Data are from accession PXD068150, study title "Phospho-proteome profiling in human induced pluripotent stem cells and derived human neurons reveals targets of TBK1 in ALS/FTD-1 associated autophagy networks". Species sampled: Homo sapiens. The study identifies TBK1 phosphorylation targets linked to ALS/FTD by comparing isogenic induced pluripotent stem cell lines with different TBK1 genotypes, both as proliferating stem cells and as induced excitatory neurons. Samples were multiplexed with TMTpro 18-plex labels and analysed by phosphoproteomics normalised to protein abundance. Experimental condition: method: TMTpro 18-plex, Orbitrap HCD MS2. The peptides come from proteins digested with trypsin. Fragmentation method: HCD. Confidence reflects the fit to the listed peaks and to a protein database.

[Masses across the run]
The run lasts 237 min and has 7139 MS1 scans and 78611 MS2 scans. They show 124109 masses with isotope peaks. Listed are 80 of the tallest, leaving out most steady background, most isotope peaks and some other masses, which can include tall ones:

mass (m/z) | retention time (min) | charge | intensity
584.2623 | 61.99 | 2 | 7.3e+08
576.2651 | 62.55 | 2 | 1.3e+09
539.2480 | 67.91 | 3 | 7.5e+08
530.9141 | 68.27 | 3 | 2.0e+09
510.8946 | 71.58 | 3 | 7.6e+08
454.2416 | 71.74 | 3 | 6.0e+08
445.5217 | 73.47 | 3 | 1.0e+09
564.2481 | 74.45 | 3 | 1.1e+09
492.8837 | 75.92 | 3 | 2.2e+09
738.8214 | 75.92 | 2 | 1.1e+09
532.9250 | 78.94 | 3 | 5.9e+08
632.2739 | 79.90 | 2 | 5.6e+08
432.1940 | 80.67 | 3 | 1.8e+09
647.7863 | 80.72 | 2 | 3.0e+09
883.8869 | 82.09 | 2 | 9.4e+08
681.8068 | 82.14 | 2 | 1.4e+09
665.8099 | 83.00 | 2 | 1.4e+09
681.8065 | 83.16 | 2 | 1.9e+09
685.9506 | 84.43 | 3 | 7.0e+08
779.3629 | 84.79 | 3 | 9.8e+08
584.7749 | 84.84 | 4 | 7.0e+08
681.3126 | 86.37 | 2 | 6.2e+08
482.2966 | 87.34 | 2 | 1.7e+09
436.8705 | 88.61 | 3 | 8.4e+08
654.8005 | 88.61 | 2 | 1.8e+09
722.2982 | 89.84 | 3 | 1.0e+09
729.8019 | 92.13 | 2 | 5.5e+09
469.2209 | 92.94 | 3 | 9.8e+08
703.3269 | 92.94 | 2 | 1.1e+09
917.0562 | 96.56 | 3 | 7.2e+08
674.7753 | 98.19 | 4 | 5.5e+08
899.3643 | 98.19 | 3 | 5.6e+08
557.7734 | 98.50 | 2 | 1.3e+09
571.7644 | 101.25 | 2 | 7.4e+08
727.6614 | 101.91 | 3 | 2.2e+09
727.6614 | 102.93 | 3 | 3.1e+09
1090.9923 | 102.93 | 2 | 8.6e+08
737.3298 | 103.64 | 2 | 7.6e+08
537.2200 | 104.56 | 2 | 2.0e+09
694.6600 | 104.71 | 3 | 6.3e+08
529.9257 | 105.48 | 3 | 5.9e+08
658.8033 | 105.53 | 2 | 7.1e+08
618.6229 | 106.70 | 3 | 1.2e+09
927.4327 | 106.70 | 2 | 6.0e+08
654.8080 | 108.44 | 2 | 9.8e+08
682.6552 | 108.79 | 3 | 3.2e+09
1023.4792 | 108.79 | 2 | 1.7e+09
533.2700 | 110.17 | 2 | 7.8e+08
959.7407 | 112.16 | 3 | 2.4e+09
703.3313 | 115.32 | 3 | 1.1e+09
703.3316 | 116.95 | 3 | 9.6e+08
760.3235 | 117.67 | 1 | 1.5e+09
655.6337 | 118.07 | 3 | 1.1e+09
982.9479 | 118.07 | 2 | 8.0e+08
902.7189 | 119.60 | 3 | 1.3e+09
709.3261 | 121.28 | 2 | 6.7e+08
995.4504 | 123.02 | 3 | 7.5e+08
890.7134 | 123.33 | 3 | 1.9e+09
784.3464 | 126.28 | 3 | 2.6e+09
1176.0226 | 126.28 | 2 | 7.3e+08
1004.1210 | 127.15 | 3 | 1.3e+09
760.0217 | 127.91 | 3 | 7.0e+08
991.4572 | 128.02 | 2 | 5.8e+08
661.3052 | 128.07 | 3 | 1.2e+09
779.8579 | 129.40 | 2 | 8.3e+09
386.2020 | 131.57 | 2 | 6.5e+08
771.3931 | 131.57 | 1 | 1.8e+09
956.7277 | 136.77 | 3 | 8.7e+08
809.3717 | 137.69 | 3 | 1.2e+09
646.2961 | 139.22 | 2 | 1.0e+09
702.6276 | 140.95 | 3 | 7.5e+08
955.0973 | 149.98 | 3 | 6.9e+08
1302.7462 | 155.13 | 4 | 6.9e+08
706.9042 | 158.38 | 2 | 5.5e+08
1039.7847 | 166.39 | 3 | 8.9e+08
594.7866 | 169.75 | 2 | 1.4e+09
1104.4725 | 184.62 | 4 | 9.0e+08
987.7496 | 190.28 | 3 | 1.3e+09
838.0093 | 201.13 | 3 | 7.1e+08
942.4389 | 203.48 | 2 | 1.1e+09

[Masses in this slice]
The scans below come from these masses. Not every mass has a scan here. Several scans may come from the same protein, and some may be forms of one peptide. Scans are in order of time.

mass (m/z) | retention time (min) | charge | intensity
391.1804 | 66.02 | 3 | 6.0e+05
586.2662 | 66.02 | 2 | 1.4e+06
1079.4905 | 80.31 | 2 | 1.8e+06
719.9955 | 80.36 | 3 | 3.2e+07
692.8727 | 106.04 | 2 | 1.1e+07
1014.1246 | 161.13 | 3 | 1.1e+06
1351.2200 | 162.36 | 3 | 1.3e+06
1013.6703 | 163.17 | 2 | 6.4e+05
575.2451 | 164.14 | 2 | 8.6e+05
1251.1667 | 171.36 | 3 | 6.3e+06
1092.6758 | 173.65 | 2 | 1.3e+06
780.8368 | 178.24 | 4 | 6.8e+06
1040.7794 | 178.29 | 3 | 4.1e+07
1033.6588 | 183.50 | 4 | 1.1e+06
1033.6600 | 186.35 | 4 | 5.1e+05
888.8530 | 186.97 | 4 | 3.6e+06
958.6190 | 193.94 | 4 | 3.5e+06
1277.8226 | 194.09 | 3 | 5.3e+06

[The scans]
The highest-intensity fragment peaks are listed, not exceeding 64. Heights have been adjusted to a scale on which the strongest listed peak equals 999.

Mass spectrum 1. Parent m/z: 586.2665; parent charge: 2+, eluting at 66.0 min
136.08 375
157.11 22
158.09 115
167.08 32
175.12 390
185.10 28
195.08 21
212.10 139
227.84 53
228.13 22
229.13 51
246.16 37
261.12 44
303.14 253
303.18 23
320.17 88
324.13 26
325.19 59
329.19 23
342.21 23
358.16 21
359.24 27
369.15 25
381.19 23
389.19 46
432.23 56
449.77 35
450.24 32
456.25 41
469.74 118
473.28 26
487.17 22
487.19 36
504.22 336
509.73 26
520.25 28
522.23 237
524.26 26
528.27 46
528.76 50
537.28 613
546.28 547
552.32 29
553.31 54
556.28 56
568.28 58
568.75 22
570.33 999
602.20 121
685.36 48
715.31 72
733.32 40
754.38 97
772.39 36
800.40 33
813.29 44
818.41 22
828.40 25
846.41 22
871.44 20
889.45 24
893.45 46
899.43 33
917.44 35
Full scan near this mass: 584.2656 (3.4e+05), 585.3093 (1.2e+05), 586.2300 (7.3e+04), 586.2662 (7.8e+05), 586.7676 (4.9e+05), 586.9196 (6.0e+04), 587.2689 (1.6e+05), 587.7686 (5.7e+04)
Ions assigned: y1+ +R 175.12; y2+ +Q 303.18; y4+ +GL 473.28; y5+ +P 570.33; b3+ +[Acetyl]-GSH 324.13; b5+ +PT[Phospho] 602.20; y1-H2O+ 157.11; y1-NH3+ 158.09; y4-NH3+ 456.25; y5-NH3+ 553.31; b5-H3PO4+ 504.22; b9-H3PO4+ 899.43; parent-H3PO4++ 537.28
Interpretation: [Acetyl]-GSHPT[Phospho]PGLQR
Est. probability: 55%
Lower-ranked matches: [Acetyl]-GS[Phospho]HPTPGLQR - 40%
The doubt is over which residue is modified.

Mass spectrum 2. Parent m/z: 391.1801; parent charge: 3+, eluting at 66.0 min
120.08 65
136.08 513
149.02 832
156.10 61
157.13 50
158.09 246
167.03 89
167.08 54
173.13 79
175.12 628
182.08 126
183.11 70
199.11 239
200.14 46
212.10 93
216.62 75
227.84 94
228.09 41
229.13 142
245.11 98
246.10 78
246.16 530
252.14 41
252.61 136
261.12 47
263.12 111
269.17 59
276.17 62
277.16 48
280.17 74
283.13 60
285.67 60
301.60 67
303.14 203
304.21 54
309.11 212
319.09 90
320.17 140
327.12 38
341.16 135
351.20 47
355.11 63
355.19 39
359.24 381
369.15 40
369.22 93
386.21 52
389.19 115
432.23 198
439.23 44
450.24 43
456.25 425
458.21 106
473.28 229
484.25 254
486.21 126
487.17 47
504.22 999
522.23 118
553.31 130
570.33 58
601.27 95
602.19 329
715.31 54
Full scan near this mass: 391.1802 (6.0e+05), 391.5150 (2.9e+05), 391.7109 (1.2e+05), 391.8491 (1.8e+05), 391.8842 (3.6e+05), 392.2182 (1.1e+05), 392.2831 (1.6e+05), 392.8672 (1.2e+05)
Ions assigned: y1+ +R 175.12; y4+ +GLQ 473.28; y5+ +P 570.33; y5++ 285.67; b5+ 602.19; b5++ 301.60; y1-NH3+ 158.09; y4-NH3+ 456.25; y5-NH3+ 553.31; y5-NH3++ 277.16; b5-H3PO4+ 504.22; b5-H3PO4++ 252.61; b6-H3PO4+ 601.27
Interpretation: [Acetyl]-GS[Phospho]HPTPGLQR
Est. probability: 50%
Lower-ranked matches: [Acetyl]-GSHPT[Phospho]PGLQR - 35%
The doubt is over which residue is modified.

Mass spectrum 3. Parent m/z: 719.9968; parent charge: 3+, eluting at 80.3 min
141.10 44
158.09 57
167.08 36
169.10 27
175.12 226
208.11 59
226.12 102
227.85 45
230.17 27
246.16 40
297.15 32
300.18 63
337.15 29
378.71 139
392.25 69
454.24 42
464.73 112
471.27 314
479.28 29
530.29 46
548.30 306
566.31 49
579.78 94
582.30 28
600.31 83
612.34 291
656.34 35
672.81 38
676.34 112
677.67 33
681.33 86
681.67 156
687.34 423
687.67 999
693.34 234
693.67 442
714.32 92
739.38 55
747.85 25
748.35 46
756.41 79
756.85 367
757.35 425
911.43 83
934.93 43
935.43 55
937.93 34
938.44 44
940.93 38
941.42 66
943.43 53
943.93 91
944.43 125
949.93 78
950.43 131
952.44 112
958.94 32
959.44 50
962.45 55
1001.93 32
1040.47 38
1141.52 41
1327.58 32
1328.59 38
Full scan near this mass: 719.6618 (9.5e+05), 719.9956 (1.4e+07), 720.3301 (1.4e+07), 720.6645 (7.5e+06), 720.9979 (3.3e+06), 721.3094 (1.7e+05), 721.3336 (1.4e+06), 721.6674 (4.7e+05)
Ions assigned: y1+ +R 175.12; y2+ +A 246.16; y4+ +PQ 471.27; y5+ +E 600.31; y6+ +R 756.41; y6++ 378.71; y8++ +GD 464.73; y10++ +TE 579.78; y12++ +GE 672.81; y14++ +PA 756.85; b1+ +[TMTpro]-S 392.25; b2+ +S 479.28; y1-NH3+ 158.09; y4-NH3+ 454.24; y5-H2O+ 582.30; y6-NH3+ 739.38; y8-NH3+ 911.43; y9-NH3+ 1040.47; y10-NH3+ 1141.52; y12-NH3+ 1327.58; y14-H2O++ 747.85; y14-NH3++ 748.35; b3-H3PO4+ 548.30; parent-H3PO4+++ 687.34; parent-NH3+++ 714.32; int PAG 226.12; int PQA 297.15; parent-H3PO4+++ isotope 687.67; y14++ isotope 757.35; y12-NH3+ isotope 1328.59
Interpretation: [TMTpro]-SSS[Phospho]PAGETEGDREPQAR
Est. probability: 99%

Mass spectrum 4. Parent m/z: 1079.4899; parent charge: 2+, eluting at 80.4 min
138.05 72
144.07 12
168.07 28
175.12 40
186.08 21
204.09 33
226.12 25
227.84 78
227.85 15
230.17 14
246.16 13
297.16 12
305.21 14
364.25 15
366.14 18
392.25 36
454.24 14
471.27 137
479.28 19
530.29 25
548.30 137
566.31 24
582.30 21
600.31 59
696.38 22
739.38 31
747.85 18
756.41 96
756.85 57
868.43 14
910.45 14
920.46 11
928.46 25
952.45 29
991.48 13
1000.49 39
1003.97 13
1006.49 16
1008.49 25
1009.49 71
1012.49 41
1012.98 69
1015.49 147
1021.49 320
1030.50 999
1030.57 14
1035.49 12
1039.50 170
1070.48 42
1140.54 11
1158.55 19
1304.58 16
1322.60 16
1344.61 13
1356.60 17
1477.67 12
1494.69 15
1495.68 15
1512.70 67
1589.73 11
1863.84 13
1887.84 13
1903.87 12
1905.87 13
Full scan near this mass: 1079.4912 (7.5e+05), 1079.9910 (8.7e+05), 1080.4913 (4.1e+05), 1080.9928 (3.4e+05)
The same neutral mass as scan 3, at another charge and at about the same time. Shared peaks include scan 3's b1+, b2+, y1+, y2+, y4+, y5+, y6+ and y14++.
Ions assigned: y1+ +R 175.12; y2+ +A 246.16; y4+ +PQ 471.27; y5+ +E 600.31; y6+ +R 756.41; y8+ +GD 928.46; y10+ +TE 1158.55; y12+ +GE 1344.61; y14+ +PA 1512.70; y14++ 756.85; b1+ +[TMTpro]-S 392.25; b2+ +S 479.28; y4-NH3+ 454.24; y5-H2O+ 582.30; y6-NH3+ 739.38; y8-H2O+ 910.45; y10-H2O+ 1140.54; y14-H2O+ 1494.69; y14-NH3+ 1495.68; y14-H2O++ 747.85; b3-H3PO4+ 548.30; b11-H3PO4+ 1304.58; b13-H3PO4+ 1589.73; a1+ 364.25; parent-H3PO4++ 1030.50; parent-H2O++ 1070.48; int PQ 226.12; int PQA 297.16; intact tag 305.21
Interpretation: [TMTpro]-SSS[Phospho]PAGETEGDREPQAR
Est. probability: 90%
Lower-ranked matches: [TMTpro]-SSSPAGET[Phospho]EGDREPQAR - 5%
The doubt is over which residue is modified.

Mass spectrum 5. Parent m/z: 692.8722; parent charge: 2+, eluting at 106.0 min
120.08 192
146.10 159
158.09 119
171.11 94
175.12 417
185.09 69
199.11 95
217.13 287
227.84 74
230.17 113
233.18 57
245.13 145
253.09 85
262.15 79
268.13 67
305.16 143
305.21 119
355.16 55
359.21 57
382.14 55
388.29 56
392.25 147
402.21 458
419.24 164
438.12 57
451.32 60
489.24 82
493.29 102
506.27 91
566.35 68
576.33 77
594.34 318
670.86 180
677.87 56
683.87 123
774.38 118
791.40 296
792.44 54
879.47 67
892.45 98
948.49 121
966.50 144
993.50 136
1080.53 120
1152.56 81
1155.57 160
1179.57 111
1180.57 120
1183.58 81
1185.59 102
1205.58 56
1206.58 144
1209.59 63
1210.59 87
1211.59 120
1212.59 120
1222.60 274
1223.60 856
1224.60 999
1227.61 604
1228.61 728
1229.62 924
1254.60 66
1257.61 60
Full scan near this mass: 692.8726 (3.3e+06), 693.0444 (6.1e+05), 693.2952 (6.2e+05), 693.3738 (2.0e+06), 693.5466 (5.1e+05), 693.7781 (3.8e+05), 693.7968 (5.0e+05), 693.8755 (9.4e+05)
Ions assigned: y1+ +R 175.12; y3+ +PF 419.24; y4+ +S 506.27; y7+ +PTS 791.40; y8+ +T 892.45; y9+ +T 993.50; b1+ +[TMTpro]-S 392.25; b2+ +T 493.29; b3+ +T 594.34; b5+ +PT 792.44; b6+ +S 879.47; b7+ +S 966.50; y1-NH3+ 158.09; y2-NH3+ 305.16; y3-NH3+ 402.21; y4-NH3+ 489.24; y7-NH3+ 774.38; b3-H2O+ 576.33; b7-H2O+ 948.49; a3+ 566.35; parent-H2O++ 683.87; imm(F) 120.08; intact tag 305.21
Interpretation: [TMTpro]-STTPTSSPFR
Est. probability: 99%

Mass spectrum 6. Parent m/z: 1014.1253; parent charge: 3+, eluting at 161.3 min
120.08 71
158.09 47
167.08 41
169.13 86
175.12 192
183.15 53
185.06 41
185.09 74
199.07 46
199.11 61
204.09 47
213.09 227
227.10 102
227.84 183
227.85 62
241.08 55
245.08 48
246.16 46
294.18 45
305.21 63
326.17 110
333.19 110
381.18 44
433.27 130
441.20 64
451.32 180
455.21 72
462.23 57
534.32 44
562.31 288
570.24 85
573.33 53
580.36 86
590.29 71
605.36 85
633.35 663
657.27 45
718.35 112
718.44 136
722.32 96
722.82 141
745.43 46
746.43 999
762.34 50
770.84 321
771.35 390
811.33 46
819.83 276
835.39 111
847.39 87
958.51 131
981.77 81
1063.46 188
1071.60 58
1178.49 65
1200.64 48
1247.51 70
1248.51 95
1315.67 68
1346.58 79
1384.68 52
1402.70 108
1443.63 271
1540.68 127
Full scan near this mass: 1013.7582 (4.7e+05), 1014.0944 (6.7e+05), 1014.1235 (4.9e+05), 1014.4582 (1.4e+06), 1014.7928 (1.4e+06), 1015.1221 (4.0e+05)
Ions assigned: y1+ +R 175.12; y2+ +A 246.16; y3+ +S 333.19; y4+ +E 462.23; y5+ +Q 590.29; y6+ +Q 718.35; y7+ +E 847.39; y9+ +SE 1063.46; y10+ +D 1178.49; y14++ 819.83; b1+ +[TMTpro]-Q 433.27; b2+ +E 562.31; b3+ +A 633.35; b4+ +I 746.43; b6+ +PD 958.51; b7+ +L 1071.60; b8+ +E 1200.64; b9+ +D 1315.67; b10+ +S 1402.70; y1-NH3+ 158.09; y11-H3PO4+ 1247.51; y12-H3PO4+ 1346.58; y13-H3PO4+ 1443.63; y13-H3PO4++ 722.32; y14-H3PO4+ 1540.68; y14-H3PO4++ 770.84; y14-NH3++ 811.33; b10-H2O+ 1384.68; a2+ 534.32; a3+ 605.36; a4+ 718.44; int SP-H2O 167.08; int SP 185.09; int PD 213.09; int ED 245.08; int PPV 294.18; int IPD 326.17; int PDLE 455.21; int PDLED 570.24; int PDLEDS 657.27; intact tag 305.21; y13-H3PO4++ isotope 722.82; y14-H3PO4++ isotope 771.35; y11-H3PO4+ isotope 1248.51
Interpretation: [TMTpro]-QEAIPDLEDSPPVS[Phospho]DSEEQQESAR
Est. probability: 99%

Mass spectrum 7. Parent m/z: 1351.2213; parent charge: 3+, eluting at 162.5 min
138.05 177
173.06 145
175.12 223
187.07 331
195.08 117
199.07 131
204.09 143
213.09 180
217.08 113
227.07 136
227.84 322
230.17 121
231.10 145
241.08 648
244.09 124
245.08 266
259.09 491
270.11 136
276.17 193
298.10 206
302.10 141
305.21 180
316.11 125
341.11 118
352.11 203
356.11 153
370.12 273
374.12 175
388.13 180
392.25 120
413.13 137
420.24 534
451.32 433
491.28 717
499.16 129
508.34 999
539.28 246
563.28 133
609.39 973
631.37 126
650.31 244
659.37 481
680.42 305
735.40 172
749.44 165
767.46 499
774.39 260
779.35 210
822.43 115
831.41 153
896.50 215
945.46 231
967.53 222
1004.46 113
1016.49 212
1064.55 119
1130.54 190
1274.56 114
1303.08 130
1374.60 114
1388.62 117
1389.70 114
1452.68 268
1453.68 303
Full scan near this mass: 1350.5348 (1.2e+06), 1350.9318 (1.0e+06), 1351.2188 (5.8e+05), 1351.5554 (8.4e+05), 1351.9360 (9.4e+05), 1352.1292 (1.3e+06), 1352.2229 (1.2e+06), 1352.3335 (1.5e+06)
Ions assigned: y1+ +R 175.12; y2+ +T 276.17; y5+ +ASE 563.28; y6+ +S 650.31; y7+ +E 779.35; b1+ +[TMTpro]-S 392.25; b2+ +M[Oxidation] 539.28; b4+ +PV 735.40; b5+ +S 822.43; b7+ +LE 1064.55; b11+ 1452.68; y10-H3PO4+ 1004.46; intact tag 305.21; b11+ isotope 1453.68
Interpretation: [TMTpro]-SM[Oxidation]PVSLEDSGEPTSC[Carbamidomethyl]PATDAETAS[Phospho]EGS[Phospho]VESASETR
Est. probability: 30%
Lower-ranked matches: [TMTpro]-SM[Oxidation]PVSLEDSGEPTSC[Carbamidomethyl]PATDAET[Phospho]ASEGS[Phospho]VESASETR - 15%; [TMTpro]-SM[Oxidation]PVSLEDSGEPTS[Phospho]C[Carbamidomethyl]PATDAETASEGS[Phospho]VESASETR - 10%; [TMTpro]-SM[Oxidation]PVSLEDSGEPTSC[Carbamidomethyl]PAT[Phospho]DAETASEGS[Phospho]VESASETR - 5%; something else - 40%
The doubt is over which residue is modified.

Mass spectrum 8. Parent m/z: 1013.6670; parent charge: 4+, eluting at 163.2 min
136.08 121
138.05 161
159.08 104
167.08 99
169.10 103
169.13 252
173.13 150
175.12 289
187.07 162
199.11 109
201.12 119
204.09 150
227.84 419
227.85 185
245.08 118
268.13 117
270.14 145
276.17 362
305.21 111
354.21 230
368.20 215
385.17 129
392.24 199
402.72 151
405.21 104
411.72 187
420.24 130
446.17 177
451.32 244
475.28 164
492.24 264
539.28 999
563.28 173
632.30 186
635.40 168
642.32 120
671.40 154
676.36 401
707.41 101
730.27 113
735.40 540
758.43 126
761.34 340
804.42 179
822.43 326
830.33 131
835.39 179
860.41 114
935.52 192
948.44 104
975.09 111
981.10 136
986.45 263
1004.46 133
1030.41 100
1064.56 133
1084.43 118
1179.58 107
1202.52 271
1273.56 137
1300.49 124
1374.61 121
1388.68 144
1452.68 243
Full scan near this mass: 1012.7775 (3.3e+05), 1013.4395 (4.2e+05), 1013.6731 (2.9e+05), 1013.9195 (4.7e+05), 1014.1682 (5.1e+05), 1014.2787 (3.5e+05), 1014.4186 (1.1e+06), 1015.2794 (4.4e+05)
Ions assigned: y1+ +R 175.12; y2+ +T 276.17; y3+ +E 405.21; y4+ +S 492.24; y5+ +A 563.28; y6+ +S[Phospho] 730.27; y24++ 1300.49; b1+ +[TMTpro]-S 392.24; b2+ +M[Oxidation] 539.28; b4+ +PV 735.40; b5+ +S 822.43; b6+ +L 935.52; b7+ +E 1064.56; b8+ +D 1179.58; b11+ +SGE 1452.68; y6-H3PO4+ 632.30; y7-H3PO4+ 761.34; y8-H3PO4+ 860.41; y10-H3PO4+ 1004.46; y10-H2O+ 1084.43; b2-CH4SO+ 475.28; b4-CH4SO+ 671.40; b5-CH4SO+ 758.43; b5-H2O+ 804.42; b11-CH4SO+ 1388.68; a4+ 707.41; int AS 159.08; int PA 169.10; int SL-CO 173.13; int GE 187.07; int PT 199.11; int SL 201.12; int ED 245.08; int PAT 270.14; int GEPT 385.17; int PTSC[Carbamidomethyl] 446.17; intact tag 305.21
Interpretation: [TMTpro]-SM[Oxidation]PVSLEDSGEPTSC[Carbamidomethyl]PATDAETAS[Phospho]EGSVES[Phospho]ASETR
Est. probability: 30%
Lower-ranked matches: [TMTpro]-SM[Oxidation]PVSLEDSGEPTSC[Carbamidomethyl]PATDAET[Phospho]ASEGSVES[Phospho]ASETR - 20%; [TMTpro]-SM[Oxidation]PVSLEDSGEPTS[Phospho]C[Carbamidomethyl]PATDAETASEGSVES[Phospho]ASETR - 15%; [TMTpro]-SM[Oxidation]PVSLEDSGEPTSC[Carbamidomethyl]PATDAETASEGS[Phospho]VES[Phospho]ASETR - 10%; something else - 25%
The doubt is over which residue is modified.

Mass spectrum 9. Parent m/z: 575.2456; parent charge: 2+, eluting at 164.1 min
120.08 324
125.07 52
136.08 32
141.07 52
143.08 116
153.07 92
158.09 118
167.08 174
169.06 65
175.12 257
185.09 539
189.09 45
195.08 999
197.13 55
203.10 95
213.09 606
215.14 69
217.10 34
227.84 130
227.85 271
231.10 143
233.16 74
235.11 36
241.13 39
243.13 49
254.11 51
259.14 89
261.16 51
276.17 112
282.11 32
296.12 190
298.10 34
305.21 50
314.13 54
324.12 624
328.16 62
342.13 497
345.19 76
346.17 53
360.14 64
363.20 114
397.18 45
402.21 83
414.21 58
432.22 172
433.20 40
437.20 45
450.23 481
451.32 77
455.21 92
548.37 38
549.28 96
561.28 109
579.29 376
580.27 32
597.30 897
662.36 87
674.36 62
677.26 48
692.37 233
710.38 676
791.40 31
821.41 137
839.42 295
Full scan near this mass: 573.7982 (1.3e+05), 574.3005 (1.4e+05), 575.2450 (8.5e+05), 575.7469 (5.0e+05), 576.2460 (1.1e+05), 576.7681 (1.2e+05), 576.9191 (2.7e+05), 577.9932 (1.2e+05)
Ions assigned: y1+ +R 175.12; y2+ +T 276.17; y3+ +S 363.20; y4+ +S 450.23; y5+ +F 597.30; y6+ +L 710.38; y7+ +E 839.42; y1-NH3+ 158.09; y2-NH3+ 259.14; y3-H2O+ 345.19; y3-NH3+ 346.17; y4-H2O+ 432.22; y4-NH3+ 433.20; y5-H2O+ 579.29; y5-NH3+ 580.27; y6-H2O+ 692.37; y7-H2O+ 821.41; b2-H3PO4+ 213.09; b3-H3PO4+ 342.13; b4-H3PO4+ 455.21; int ST 189.09; int EL-CO 215.14; int FS-H2O 217.10; int LF-CO 233.16; int FS 235.11; int EL 243.13; int LF 261.16; imm(F) 120.08
Interpretation: [Acetyl]-ST[Phospho]ELFSSTR
Est. probability: 65%
Lower-ranked matches: [Acetyl]-S[Phospho]TELFSSTR - 35%
The doubt is over which residue is modified.

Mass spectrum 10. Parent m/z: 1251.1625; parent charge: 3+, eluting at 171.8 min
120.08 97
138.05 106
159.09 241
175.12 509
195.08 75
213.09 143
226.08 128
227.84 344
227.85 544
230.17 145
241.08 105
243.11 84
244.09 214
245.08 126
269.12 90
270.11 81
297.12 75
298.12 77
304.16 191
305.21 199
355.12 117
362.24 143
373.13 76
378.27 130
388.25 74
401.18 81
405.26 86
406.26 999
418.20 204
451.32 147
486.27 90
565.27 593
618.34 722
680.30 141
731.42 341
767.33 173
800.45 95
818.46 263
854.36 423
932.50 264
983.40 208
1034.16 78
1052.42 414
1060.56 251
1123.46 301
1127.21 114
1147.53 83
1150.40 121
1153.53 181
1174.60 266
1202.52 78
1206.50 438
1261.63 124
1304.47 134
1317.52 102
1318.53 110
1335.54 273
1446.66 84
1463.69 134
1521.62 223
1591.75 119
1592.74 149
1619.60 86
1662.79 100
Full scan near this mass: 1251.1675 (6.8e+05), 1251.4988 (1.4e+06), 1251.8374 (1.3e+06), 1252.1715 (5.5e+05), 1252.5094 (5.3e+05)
Ions assigned: y1+ +R 175.12; y2+ +E 304.16; y3+ +N 418.20; y4+ +F 565.27; y5+ +D 680.30; y6+ +S 767.33; y7+ +S 854.36; y8+ +E 983.40; y9+ +S[Phospho] 1150.40; b1+ +[TMTpro]-T 406.26; b3+ +PD 618.34; b4+ +L 731.42; b5+ +S 818.46; b6+ +N 932.50; b7+ +Q 1060.56; b8+ +N 1174.60; b9+ +S 1261.63; b11+ +SD 1463.69; b12+ +Q 1591.75; b13+ +A 1662.79; y3-NH3+ 401.18; y9-H3PO4+ 1052.42; y10-H3PO4+ 1123.46; y11-H3PO4+ 1304.47; y13-H3PO4+ 1619.60; b5-H2O+ 800.45; b11-NH3+ 1446.66; a1+ 378.27; int PD 213.09; int NQ 243.11; int DQ 244.09; int NEE-H2O 355.12; int NEE 373.13; imm(F) 120.08; imm(W) 159.09; intact tag 305.21; b12+ isotope 1592.74
Interpretation: [TMTpro]-TPDLSNQNSSDQANEEWET[Phospho]AS[Phospho]ESSDFNER
Est. probability: 99%

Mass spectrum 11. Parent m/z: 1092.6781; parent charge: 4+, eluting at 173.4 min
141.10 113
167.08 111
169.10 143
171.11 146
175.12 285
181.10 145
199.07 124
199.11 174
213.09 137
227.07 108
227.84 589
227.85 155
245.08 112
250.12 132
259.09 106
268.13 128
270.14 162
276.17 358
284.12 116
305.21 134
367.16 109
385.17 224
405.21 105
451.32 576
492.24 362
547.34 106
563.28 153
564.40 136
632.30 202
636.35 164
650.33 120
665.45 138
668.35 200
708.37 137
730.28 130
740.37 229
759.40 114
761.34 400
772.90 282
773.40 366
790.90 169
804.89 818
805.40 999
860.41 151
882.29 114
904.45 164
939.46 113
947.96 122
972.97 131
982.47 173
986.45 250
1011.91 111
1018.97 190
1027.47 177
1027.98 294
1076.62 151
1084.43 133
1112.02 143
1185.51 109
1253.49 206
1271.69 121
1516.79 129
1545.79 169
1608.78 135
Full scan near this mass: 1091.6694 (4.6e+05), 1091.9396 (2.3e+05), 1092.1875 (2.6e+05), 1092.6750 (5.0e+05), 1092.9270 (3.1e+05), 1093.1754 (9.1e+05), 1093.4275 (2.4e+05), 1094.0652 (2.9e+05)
Ions assigned: y1+ +R 175.12; y2+ +T 276.17; y3+ +E 405.21; y4+ +S 492.24; y5+ +A 563.28; y6+ +S[Phospho] 730.28; b9++ 668.35; b11++ +SG 740.37; b12+ +E 1608.78; b12++ 804.89; b16++ 1027.47; y6-H3PO4+ 632.30; y7-H3PO4+ 761.34; y8-H3PO4+ 860.41; y10-H3PO4+ 1084.43; b9-CH4SO+ 1271.69; int PAT 270.14; int GEP 284.12; int GEPT 385.17; intact tag 305.21; b12++ isotope 805.40; b16++ isotope 1027.98
Interpretation: [TMTpro]-RSM[Oxidation]PVSLEDSGEPTSC[Carbamidomethyl]PATDAET[Phospho]AS[Phospho]EGS[Phospho]VES[Phospho]ASETR
Est. probability: 35%
Lower-ranked matches: [TMTpro]-RSM[Oxidation]PVSLEDSGEPTSC[Carbamidomethyl]PAT[Phospho]DAETAS[Phospho]EGS[Phospho]VES[Phospho]ASETR - 25%; [TMTpro]-RSM[Oxidation]PVSLEDSGEPTSC[Carbamidomethyl]PAT[Phospho]DAET[Phospho]ASEGS[Phospho]VES[Phospho]ASETR - 25%; something else - 15%
The doubt is over which residue is modified.

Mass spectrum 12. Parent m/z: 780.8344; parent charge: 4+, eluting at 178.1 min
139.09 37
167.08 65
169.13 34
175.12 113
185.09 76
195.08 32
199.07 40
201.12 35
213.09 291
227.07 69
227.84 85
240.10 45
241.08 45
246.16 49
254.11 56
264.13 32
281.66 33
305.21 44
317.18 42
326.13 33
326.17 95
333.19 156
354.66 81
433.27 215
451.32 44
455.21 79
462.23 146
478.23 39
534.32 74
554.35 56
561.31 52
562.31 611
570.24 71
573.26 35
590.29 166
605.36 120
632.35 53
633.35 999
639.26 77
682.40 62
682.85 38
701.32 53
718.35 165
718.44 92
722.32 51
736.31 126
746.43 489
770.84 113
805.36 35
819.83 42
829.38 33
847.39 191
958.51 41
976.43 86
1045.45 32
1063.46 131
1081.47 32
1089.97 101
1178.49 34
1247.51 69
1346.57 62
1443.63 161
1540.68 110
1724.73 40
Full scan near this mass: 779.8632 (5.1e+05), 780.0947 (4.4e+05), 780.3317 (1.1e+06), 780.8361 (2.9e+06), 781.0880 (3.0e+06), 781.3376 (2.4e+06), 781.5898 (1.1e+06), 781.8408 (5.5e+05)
Compared with scan 6, this peptide measures about 79.95 Da heavier. Shared peaks include that scan's y3+, y4+, y5+, y6+, y7+, y9+, y10+ and y14++.
Ions assigned: y1+ +R 175.12; y2+ +A 246.16; y3+ +S 333.19; y4+ +E 462.23; y5+ +Q 590.29; y6+ +Q 718.35; y7+ +E 847.39; y8+ +E 976.43; y9+ +S 1063.46; y10+ +D 1178.49; y14++ 819.83; b1+ +[TMTpro]-Q 433.27; b2+ +E 562.31; b3+ +A 633.35; b4+ +I 746.43; b6+ +PD 958.51; y5-NH3+ 573.26; y6-NH3+ 701.32; y7-H2O+ 829.38; y9-H2O+ 1045.45; y11-H3PO4+ 1247.51; y12-H3PO4+ 1346.57; y13-H3PO4+ 1443.63; y13-H3PO4++ 722.32; y14-H3PO4+ 1540.68; y14-H3PO4++ 770.84; a2+ 534.32; a3+ 605.36; a4+ 718.44; int PD-CO 185.09; int PD 213.09; int IPD 326.17; int PDLE 455.21; int PDLED 570.24; intact tag 305.21
Interpretation: [TMTpro]-QEAIPDLEDS[Phospho]PPVS[Phospho]DSEEQQESAR
Est. probability: 99%

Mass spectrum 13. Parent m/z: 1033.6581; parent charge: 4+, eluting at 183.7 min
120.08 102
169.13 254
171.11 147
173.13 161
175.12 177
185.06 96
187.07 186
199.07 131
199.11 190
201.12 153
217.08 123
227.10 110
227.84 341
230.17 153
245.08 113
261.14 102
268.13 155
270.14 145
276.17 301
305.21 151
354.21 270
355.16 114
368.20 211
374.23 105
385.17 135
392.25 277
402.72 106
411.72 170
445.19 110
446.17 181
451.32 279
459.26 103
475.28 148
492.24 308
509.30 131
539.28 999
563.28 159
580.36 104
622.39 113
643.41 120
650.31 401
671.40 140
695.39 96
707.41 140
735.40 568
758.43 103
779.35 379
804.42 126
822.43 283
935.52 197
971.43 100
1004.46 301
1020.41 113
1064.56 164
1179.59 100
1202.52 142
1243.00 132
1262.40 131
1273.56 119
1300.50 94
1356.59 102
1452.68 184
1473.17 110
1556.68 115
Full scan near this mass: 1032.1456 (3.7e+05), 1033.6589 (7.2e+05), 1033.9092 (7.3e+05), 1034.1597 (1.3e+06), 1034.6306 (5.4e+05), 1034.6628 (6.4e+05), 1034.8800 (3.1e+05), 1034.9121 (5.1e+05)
Ions assigned: y1+ +R 175.12; y2+ +T 276.17; y4+ +SE 492.24; y5+ +A 563.28; y6+ +S 650.31; y7+ +E 779.35; b1+ +[TMTpro]-S 392.25; b2+ +M[Oxidation] 539.28; b4+ +PV 735.40; b5+ +S 822.43; b6+ +L 935.52; b7+ +E 1064.56; b8+ +D 1179.59; b11+ +SGE 1452.68; y10-H3PO4+ 1004.46; y12-H2O+ 1300.50; b2-CH4SO+ 475.28; b4-CH4SO+ 671.40; b5-CH4SO+ 758.43; b5-H2O+ 804.42; a4+ 707.41; int PT-CO 171.11; int SL-CO 173.13; int GE 187.07; int SE-H2O 199.07; int PT 199.11; int SL 201.12; int SE 217.08; int EP 227.10; int ED 245.08; int GEPT 385.17; int SLED 445.19; intact tag 305.21
Interpretation: [TMTpro]-SM[Oxidation]PVSLEDSGEPTS[Phospho]C[Carbamidomethyl]PAT[Phospho]DAETASEGS[Phospho]VESASETR
Est. probability: 35%
Lower-ranked matches: [TMTpro]-SM[Oxidation]PVSLEDSGEPT[Phospho]S[Phospho]C[Carbamidomethyl]PATDAETASEGS[Phospho]VESASETR - 30%; [TMTpro]-SM[Oxidation]PVSLEDSGEPT[Phospho]SC[Carbamidomethyl]PAT[Phospho]DAETASEGS[Phospho]VESASETR - 20%; something else - 15%
The doubt is over which residue is modified.

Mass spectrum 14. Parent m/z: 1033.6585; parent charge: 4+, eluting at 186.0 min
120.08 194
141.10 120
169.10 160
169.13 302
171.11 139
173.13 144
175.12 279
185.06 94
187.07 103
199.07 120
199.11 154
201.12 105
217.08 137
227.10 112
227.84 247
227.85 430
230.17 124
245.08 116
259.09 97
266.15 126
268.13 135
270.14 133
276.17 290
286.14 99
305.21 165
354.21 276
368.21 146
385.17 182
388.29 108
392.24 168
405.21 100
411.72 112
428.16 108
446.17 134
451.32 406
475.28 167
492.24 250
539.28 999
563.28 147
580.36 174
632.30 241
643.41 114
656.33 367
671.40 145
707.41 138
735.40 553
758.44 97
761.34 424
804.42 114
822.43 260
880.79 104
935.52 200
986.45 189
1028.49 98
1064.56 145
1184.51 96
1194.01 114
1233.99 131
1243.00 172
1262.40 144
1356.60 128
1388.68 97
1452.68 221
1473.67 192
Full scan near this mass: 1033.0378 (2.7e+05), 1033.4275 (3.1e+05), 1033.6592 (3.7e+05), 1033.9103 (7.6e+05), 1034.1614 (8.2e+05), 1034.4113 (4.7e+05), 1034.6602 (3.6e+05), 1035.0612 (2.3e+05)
Ions assigned: y1+ +R 175.12; y2+ +T 276.17; y3+ +E 405.21; y4+ +S 492.24; y5+ +A 563.28; b1+ +[TMTpro]-S 392.24; b2+ +M[Oxidation] 539.28; b4+ +PV 735.40; b5+ +S 822.43; b6+ +L 935.52; b7+ +E 1064.56; b11+ 1452.68; y6-H3PO4+ 632.30; y7-H3PO4+ 761.34; b2-CH4SO+ 475.28; b4-CH4SO+ 671.40; b5-CH4SO+ 758.44; b5-H2O+ 804.42; b11-CH4SO+ 1388.68; a4+ 707.41; int PAT 270.14; int GEPT 385.17; intact tag 305.21
Interpretation: [TMTpro]-SM[Oxidation]PVSLEDSGEPTS[Phospho]C[Carbamidomethyl]PATDAETAS[Phospho]EGSVES[Phospho]ASETR
Est. probability: 20%
Lower-ranked matches: [TMTpro]-SM[Oxidation]PVSLEDSGEPTS[Phospho]C[Carbamidomethyl]PATDAETASEGS[Phospho]VES[Phospho]ASETR - 15%; [TMTpro]-SM[Oxidation]PVSLEDSGEPT[Phospho]SC[Carbamidomethyl]PATDAETAS[Phospho]EGSVES[Phospho]ASETR - 10%; [TMTpro]-SM[Oxidation]PVSLEDSGEPTS[Phospho]C[Carbamidomethyl]PATDAET[Phospho]ASEGSVES[Phospho]ASETR - 10%; something else - 45%
The doubt is over which residue is modified.

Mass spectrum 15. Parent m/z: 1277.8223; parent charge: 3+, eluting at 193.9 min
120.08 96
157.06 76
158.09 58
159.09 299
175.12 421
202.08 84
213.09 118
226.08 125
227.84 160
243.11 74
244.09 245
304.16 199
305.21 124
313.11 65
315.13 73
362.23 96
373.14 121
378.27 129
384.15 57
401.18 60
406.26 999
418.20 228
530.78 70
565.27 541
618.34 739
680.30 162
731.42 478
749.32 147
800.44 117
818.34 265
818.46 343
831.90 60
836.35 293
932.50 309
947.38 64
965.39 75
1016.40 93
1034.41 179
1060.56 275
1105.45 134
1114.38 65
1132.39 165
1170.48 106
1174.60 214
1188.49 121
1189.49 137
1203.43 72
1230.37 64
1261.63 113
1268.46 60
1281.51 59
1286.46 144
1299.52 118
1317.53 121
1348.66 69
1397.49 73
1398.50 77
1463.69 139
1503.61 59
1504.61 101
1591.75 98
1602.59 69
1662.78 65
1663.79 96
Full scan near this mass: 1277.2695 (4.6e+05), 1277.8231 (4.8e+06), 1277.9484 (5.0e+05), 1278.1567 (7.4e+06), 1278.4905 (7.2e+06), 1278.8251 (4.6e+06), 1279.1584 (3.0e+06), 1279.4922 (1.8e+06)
Against scan 10, this peptide measures about 79.98 Da heavier. Shared peaks include that scan's b11+, b12+, b13+, y1+, y2+, y3+, y4+ and y5+. Moved by the same mass: scan 10's y9+ to 1230.37.
Ions assigned: y1+ +R 175.12; y2+ +E 304.16; y3+ +N 418.20; y4+ +F 565.27; y5+ +D 680.30; y9+ 1230.37; b1+ +[TMTpro]-T 406.26; b3+ +PD 618.34; b4+ +L 731.42; b5+ +S 818.46; b6+ +N 932.50; b7+ +Q 1060.56; b8+ +N 1174.60; b9+ +S 1261.63; b10+ +S 1348.66; b11+ +D 1463.69; b12+ +Q 1591.75; b13+ +A 1662.78; y1-NH3+ 158.09; y3-NH3+ 401.18; y6-H3PO4+ 749.32; y7-H3PO4+ 836.35; y8-H3PO4+ 965.39; y9-H3PO4+ 1132.39; y10-H3PO4+ 1203.43; b5-H2O+ 800.44; a1+ 378.27; int SN 202.08; int PD 213.09; int NQ 243.11; int DQ 244.09; int DQA 315.13; int NEE 373.14; imm(F) 120.08; imm(W) 159.09; intact tag 305.21; b13+ isotope 1663.79
Interpretation: [TMTpro]-TPDLSNQNSSDQANEEWET[Phospho]AS[Phospho]ESS[Phospho]DFNER
Est. probability: 90%

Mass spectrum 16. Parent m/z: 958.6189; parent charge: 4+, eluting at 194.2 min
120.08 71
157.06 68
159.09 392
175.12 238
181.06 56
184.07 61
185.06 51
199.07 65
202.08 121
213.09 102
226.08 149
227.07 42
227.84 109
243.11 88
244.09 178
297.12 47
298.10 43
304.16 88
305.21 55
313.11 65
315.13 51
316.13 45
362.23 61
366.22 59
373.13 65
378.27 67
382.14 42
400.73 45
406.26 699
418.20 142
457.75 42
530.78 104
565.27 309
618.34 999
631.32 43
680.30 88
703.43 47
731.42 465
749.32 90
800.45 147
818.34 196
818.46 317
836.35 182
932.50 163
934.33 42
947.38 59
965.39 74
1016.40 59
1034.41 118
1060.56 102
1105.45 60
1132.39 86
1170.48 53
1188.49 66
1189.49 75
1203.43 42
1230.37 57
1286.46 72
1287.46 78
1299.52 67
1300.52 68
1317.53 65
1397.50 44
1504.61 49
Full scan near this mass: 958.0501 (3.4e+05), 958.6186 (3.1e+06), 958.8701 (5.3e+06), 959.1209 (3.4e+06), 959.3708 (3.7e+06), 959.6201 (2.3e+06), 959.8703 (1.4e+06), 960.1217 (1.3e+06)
Same neutral mass as scan 15, at another charge and at about the same time. The peaks in common include that scan's b6+, b7+, y1+, y2+, y3+, y4+, y5+ and y9+.
Ions assigned: y1+ +R 175.12; y2+ +E 304.16; y3+ +N 418.20; y4+ +F 565.27; y5+ +D 680.30; y7+ +SS[Phospho] 934.33; y9+ +S[Phospho]E 1230.37; b1+ +[TMTpro]-T 406.26; b3+ +PD 618.34; b4+ +L 731.42; b5+ +S 818.46; b6+ +N 932.50; b7+ +Q 1060.56; y6-H3PO4+ 749.32; y7-H3PO4+ 836.35; y8-H3PO4+ 965.39; y9-H3PO4+ 1132.39; y10-H3PO4+ 1203.43; b5-H2O+ 800.45; a1+ 378.27; a4+ 703.43; int SN-H2O 184.07; int SN 202.08; int PD 213.09; int NQ 243.11; int DQ 244.09; int DQA 315.13; int EW 316.13; int NEE 373.13; imm(F) 120.08; imm(W) 159.09; intact tag 305.21
Interpretation: [TMTpro]-TPDLSNQNSSDQANEEWET[Phospho]AS[Phospho]ESS[Phospho]DFNER
Est. probability: 75%
Lower-ranked matches: [TMTpro]-TPDLSNQNSSDQANEEWET[Phospho]AS[Phospho]ES[Phospho]SDFNER - 10%; something else - 15%
The doubt is over which residue is modified.

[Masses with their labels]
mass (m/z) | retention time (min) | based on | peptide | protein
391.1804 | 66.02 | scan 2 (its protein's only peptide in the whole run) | [Acetyl]-GS[Phospho]HPTPGLQR (site uncertain) | CIMIP5 (rests on one peptide)
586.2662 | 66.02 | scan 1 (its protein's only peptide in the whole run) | [Acetyl]-GSHPT[Phospho]PGLQR (site uncertain) | CIMIP5 (rests on one peptide)
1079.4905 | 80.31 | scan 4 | [TMTpro]-SSS[Phospho]PAGETEGDREPQAR (site uncertain) | DIDO1
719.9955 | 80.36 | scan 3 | [TMTpro]-SSS[Phospho]PAGETEGDREPQAR | DIDO1
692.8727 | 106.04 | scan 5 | [TMTpro]-STTPTSSPFR | PRRC2C
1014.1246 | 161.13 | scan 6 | [TMTpro]-QEAIPDLEDSPPVS[Phospho]DSEEQQESAR | DIDO1
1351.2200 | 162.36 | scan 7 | [TMTpro]-SM[Oxidation]PVSLEDSGEPTSC[Carbamidomethyl]PATDAETAS[Phospho]EGS[Phospho]VESASETR (only a guess) | DIDO1, if the peptide is right
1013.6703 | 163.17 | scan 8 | [TMTpro]-SM[Oxidation]PVSLEDSGEPTSC[Carbamidomethyl]PATDAETAS[Phospho]EGSVES[Phospho]ASETR (only a guess) | DIDO1, if the peptide is right
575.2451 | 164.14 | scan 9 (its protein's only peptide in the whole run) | [Acetyl]-ST[Phospho]ELFSSTR (site uncertain) | CDC25C (rests on one peptide)
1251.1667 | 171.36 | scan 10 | [TMTpro]-TPDLSNQNSSDQANEEWET[Phospho]AS[Phospho]ESSDFNER | PRRC2C
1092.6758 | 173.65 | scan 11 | [TMTpro]-RSM[Oxidation]PVSLEDSGEPTSC[Carbamidomethyl]PATDAET[Phospho]AS[Phospho]EGS[Phospho]VES[Phospho]ASETR (site uncertain) | DIDO1
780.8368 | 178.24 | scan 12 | [TMTpro]-QEAIPDLEDS[Phospho]PPVS[Phospho]DSEEQQESAR | DIDO1
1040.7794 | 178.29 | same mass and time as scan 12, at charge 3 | [TMTpro]-QEAIPDLEDS[Phospho]PPVS[Phospho]DSEEQQESAR | DIDO1
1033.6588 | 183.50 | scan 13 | [TMTpro]-SM[Oxidation]PVSLEDSGEPTS[Phospho]C[Carbamidomethyl]PAT[Phospho]DAETASEGS[Phospho]VESASETR (site uncertain) | DIDO1
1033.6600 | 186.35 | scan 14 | [TMTpro]-SM[Oxidation]PVSLEDSGEPTS[Phospho]C[Carbamidomethyl]PATDAETAS[Phospho]EGSVES[Phospho]ASETR (only a guess) | DIDO1, if the peptide is right
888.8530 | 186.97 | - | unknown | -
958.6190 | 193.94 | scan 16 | [TMTpro]-TPDLSNQNSSDQANEEWET[Phospho]AS[Phospho]ESS[Phospho]DFNER (site uncertain) | PRRC2C
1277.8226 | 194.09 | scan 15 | [TMTpro]-TPDLSNQNSSDQANEEWET[Phospho]AS[Phospho]ESS[Phospho]DFNER | PRRC2C

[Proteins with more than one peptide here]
- Scans 3, 4, 6, 11, 12 and 13: 4 peptides of Death-inducer obliterator 1 (DIDO1, Q9BTC0). These scans cover residues 87-122, 796-819 and 1712-1728 of its 2240 residues. Scans 7, 8 and 14 may belong here too.
- Scans 5, 10, 15 and 16: 2 peptides of Protein PRRC2C (PRRC2C, Q9Y520). These scans cover residues 1480-1508 and 2680-2689 of its 2896 residues.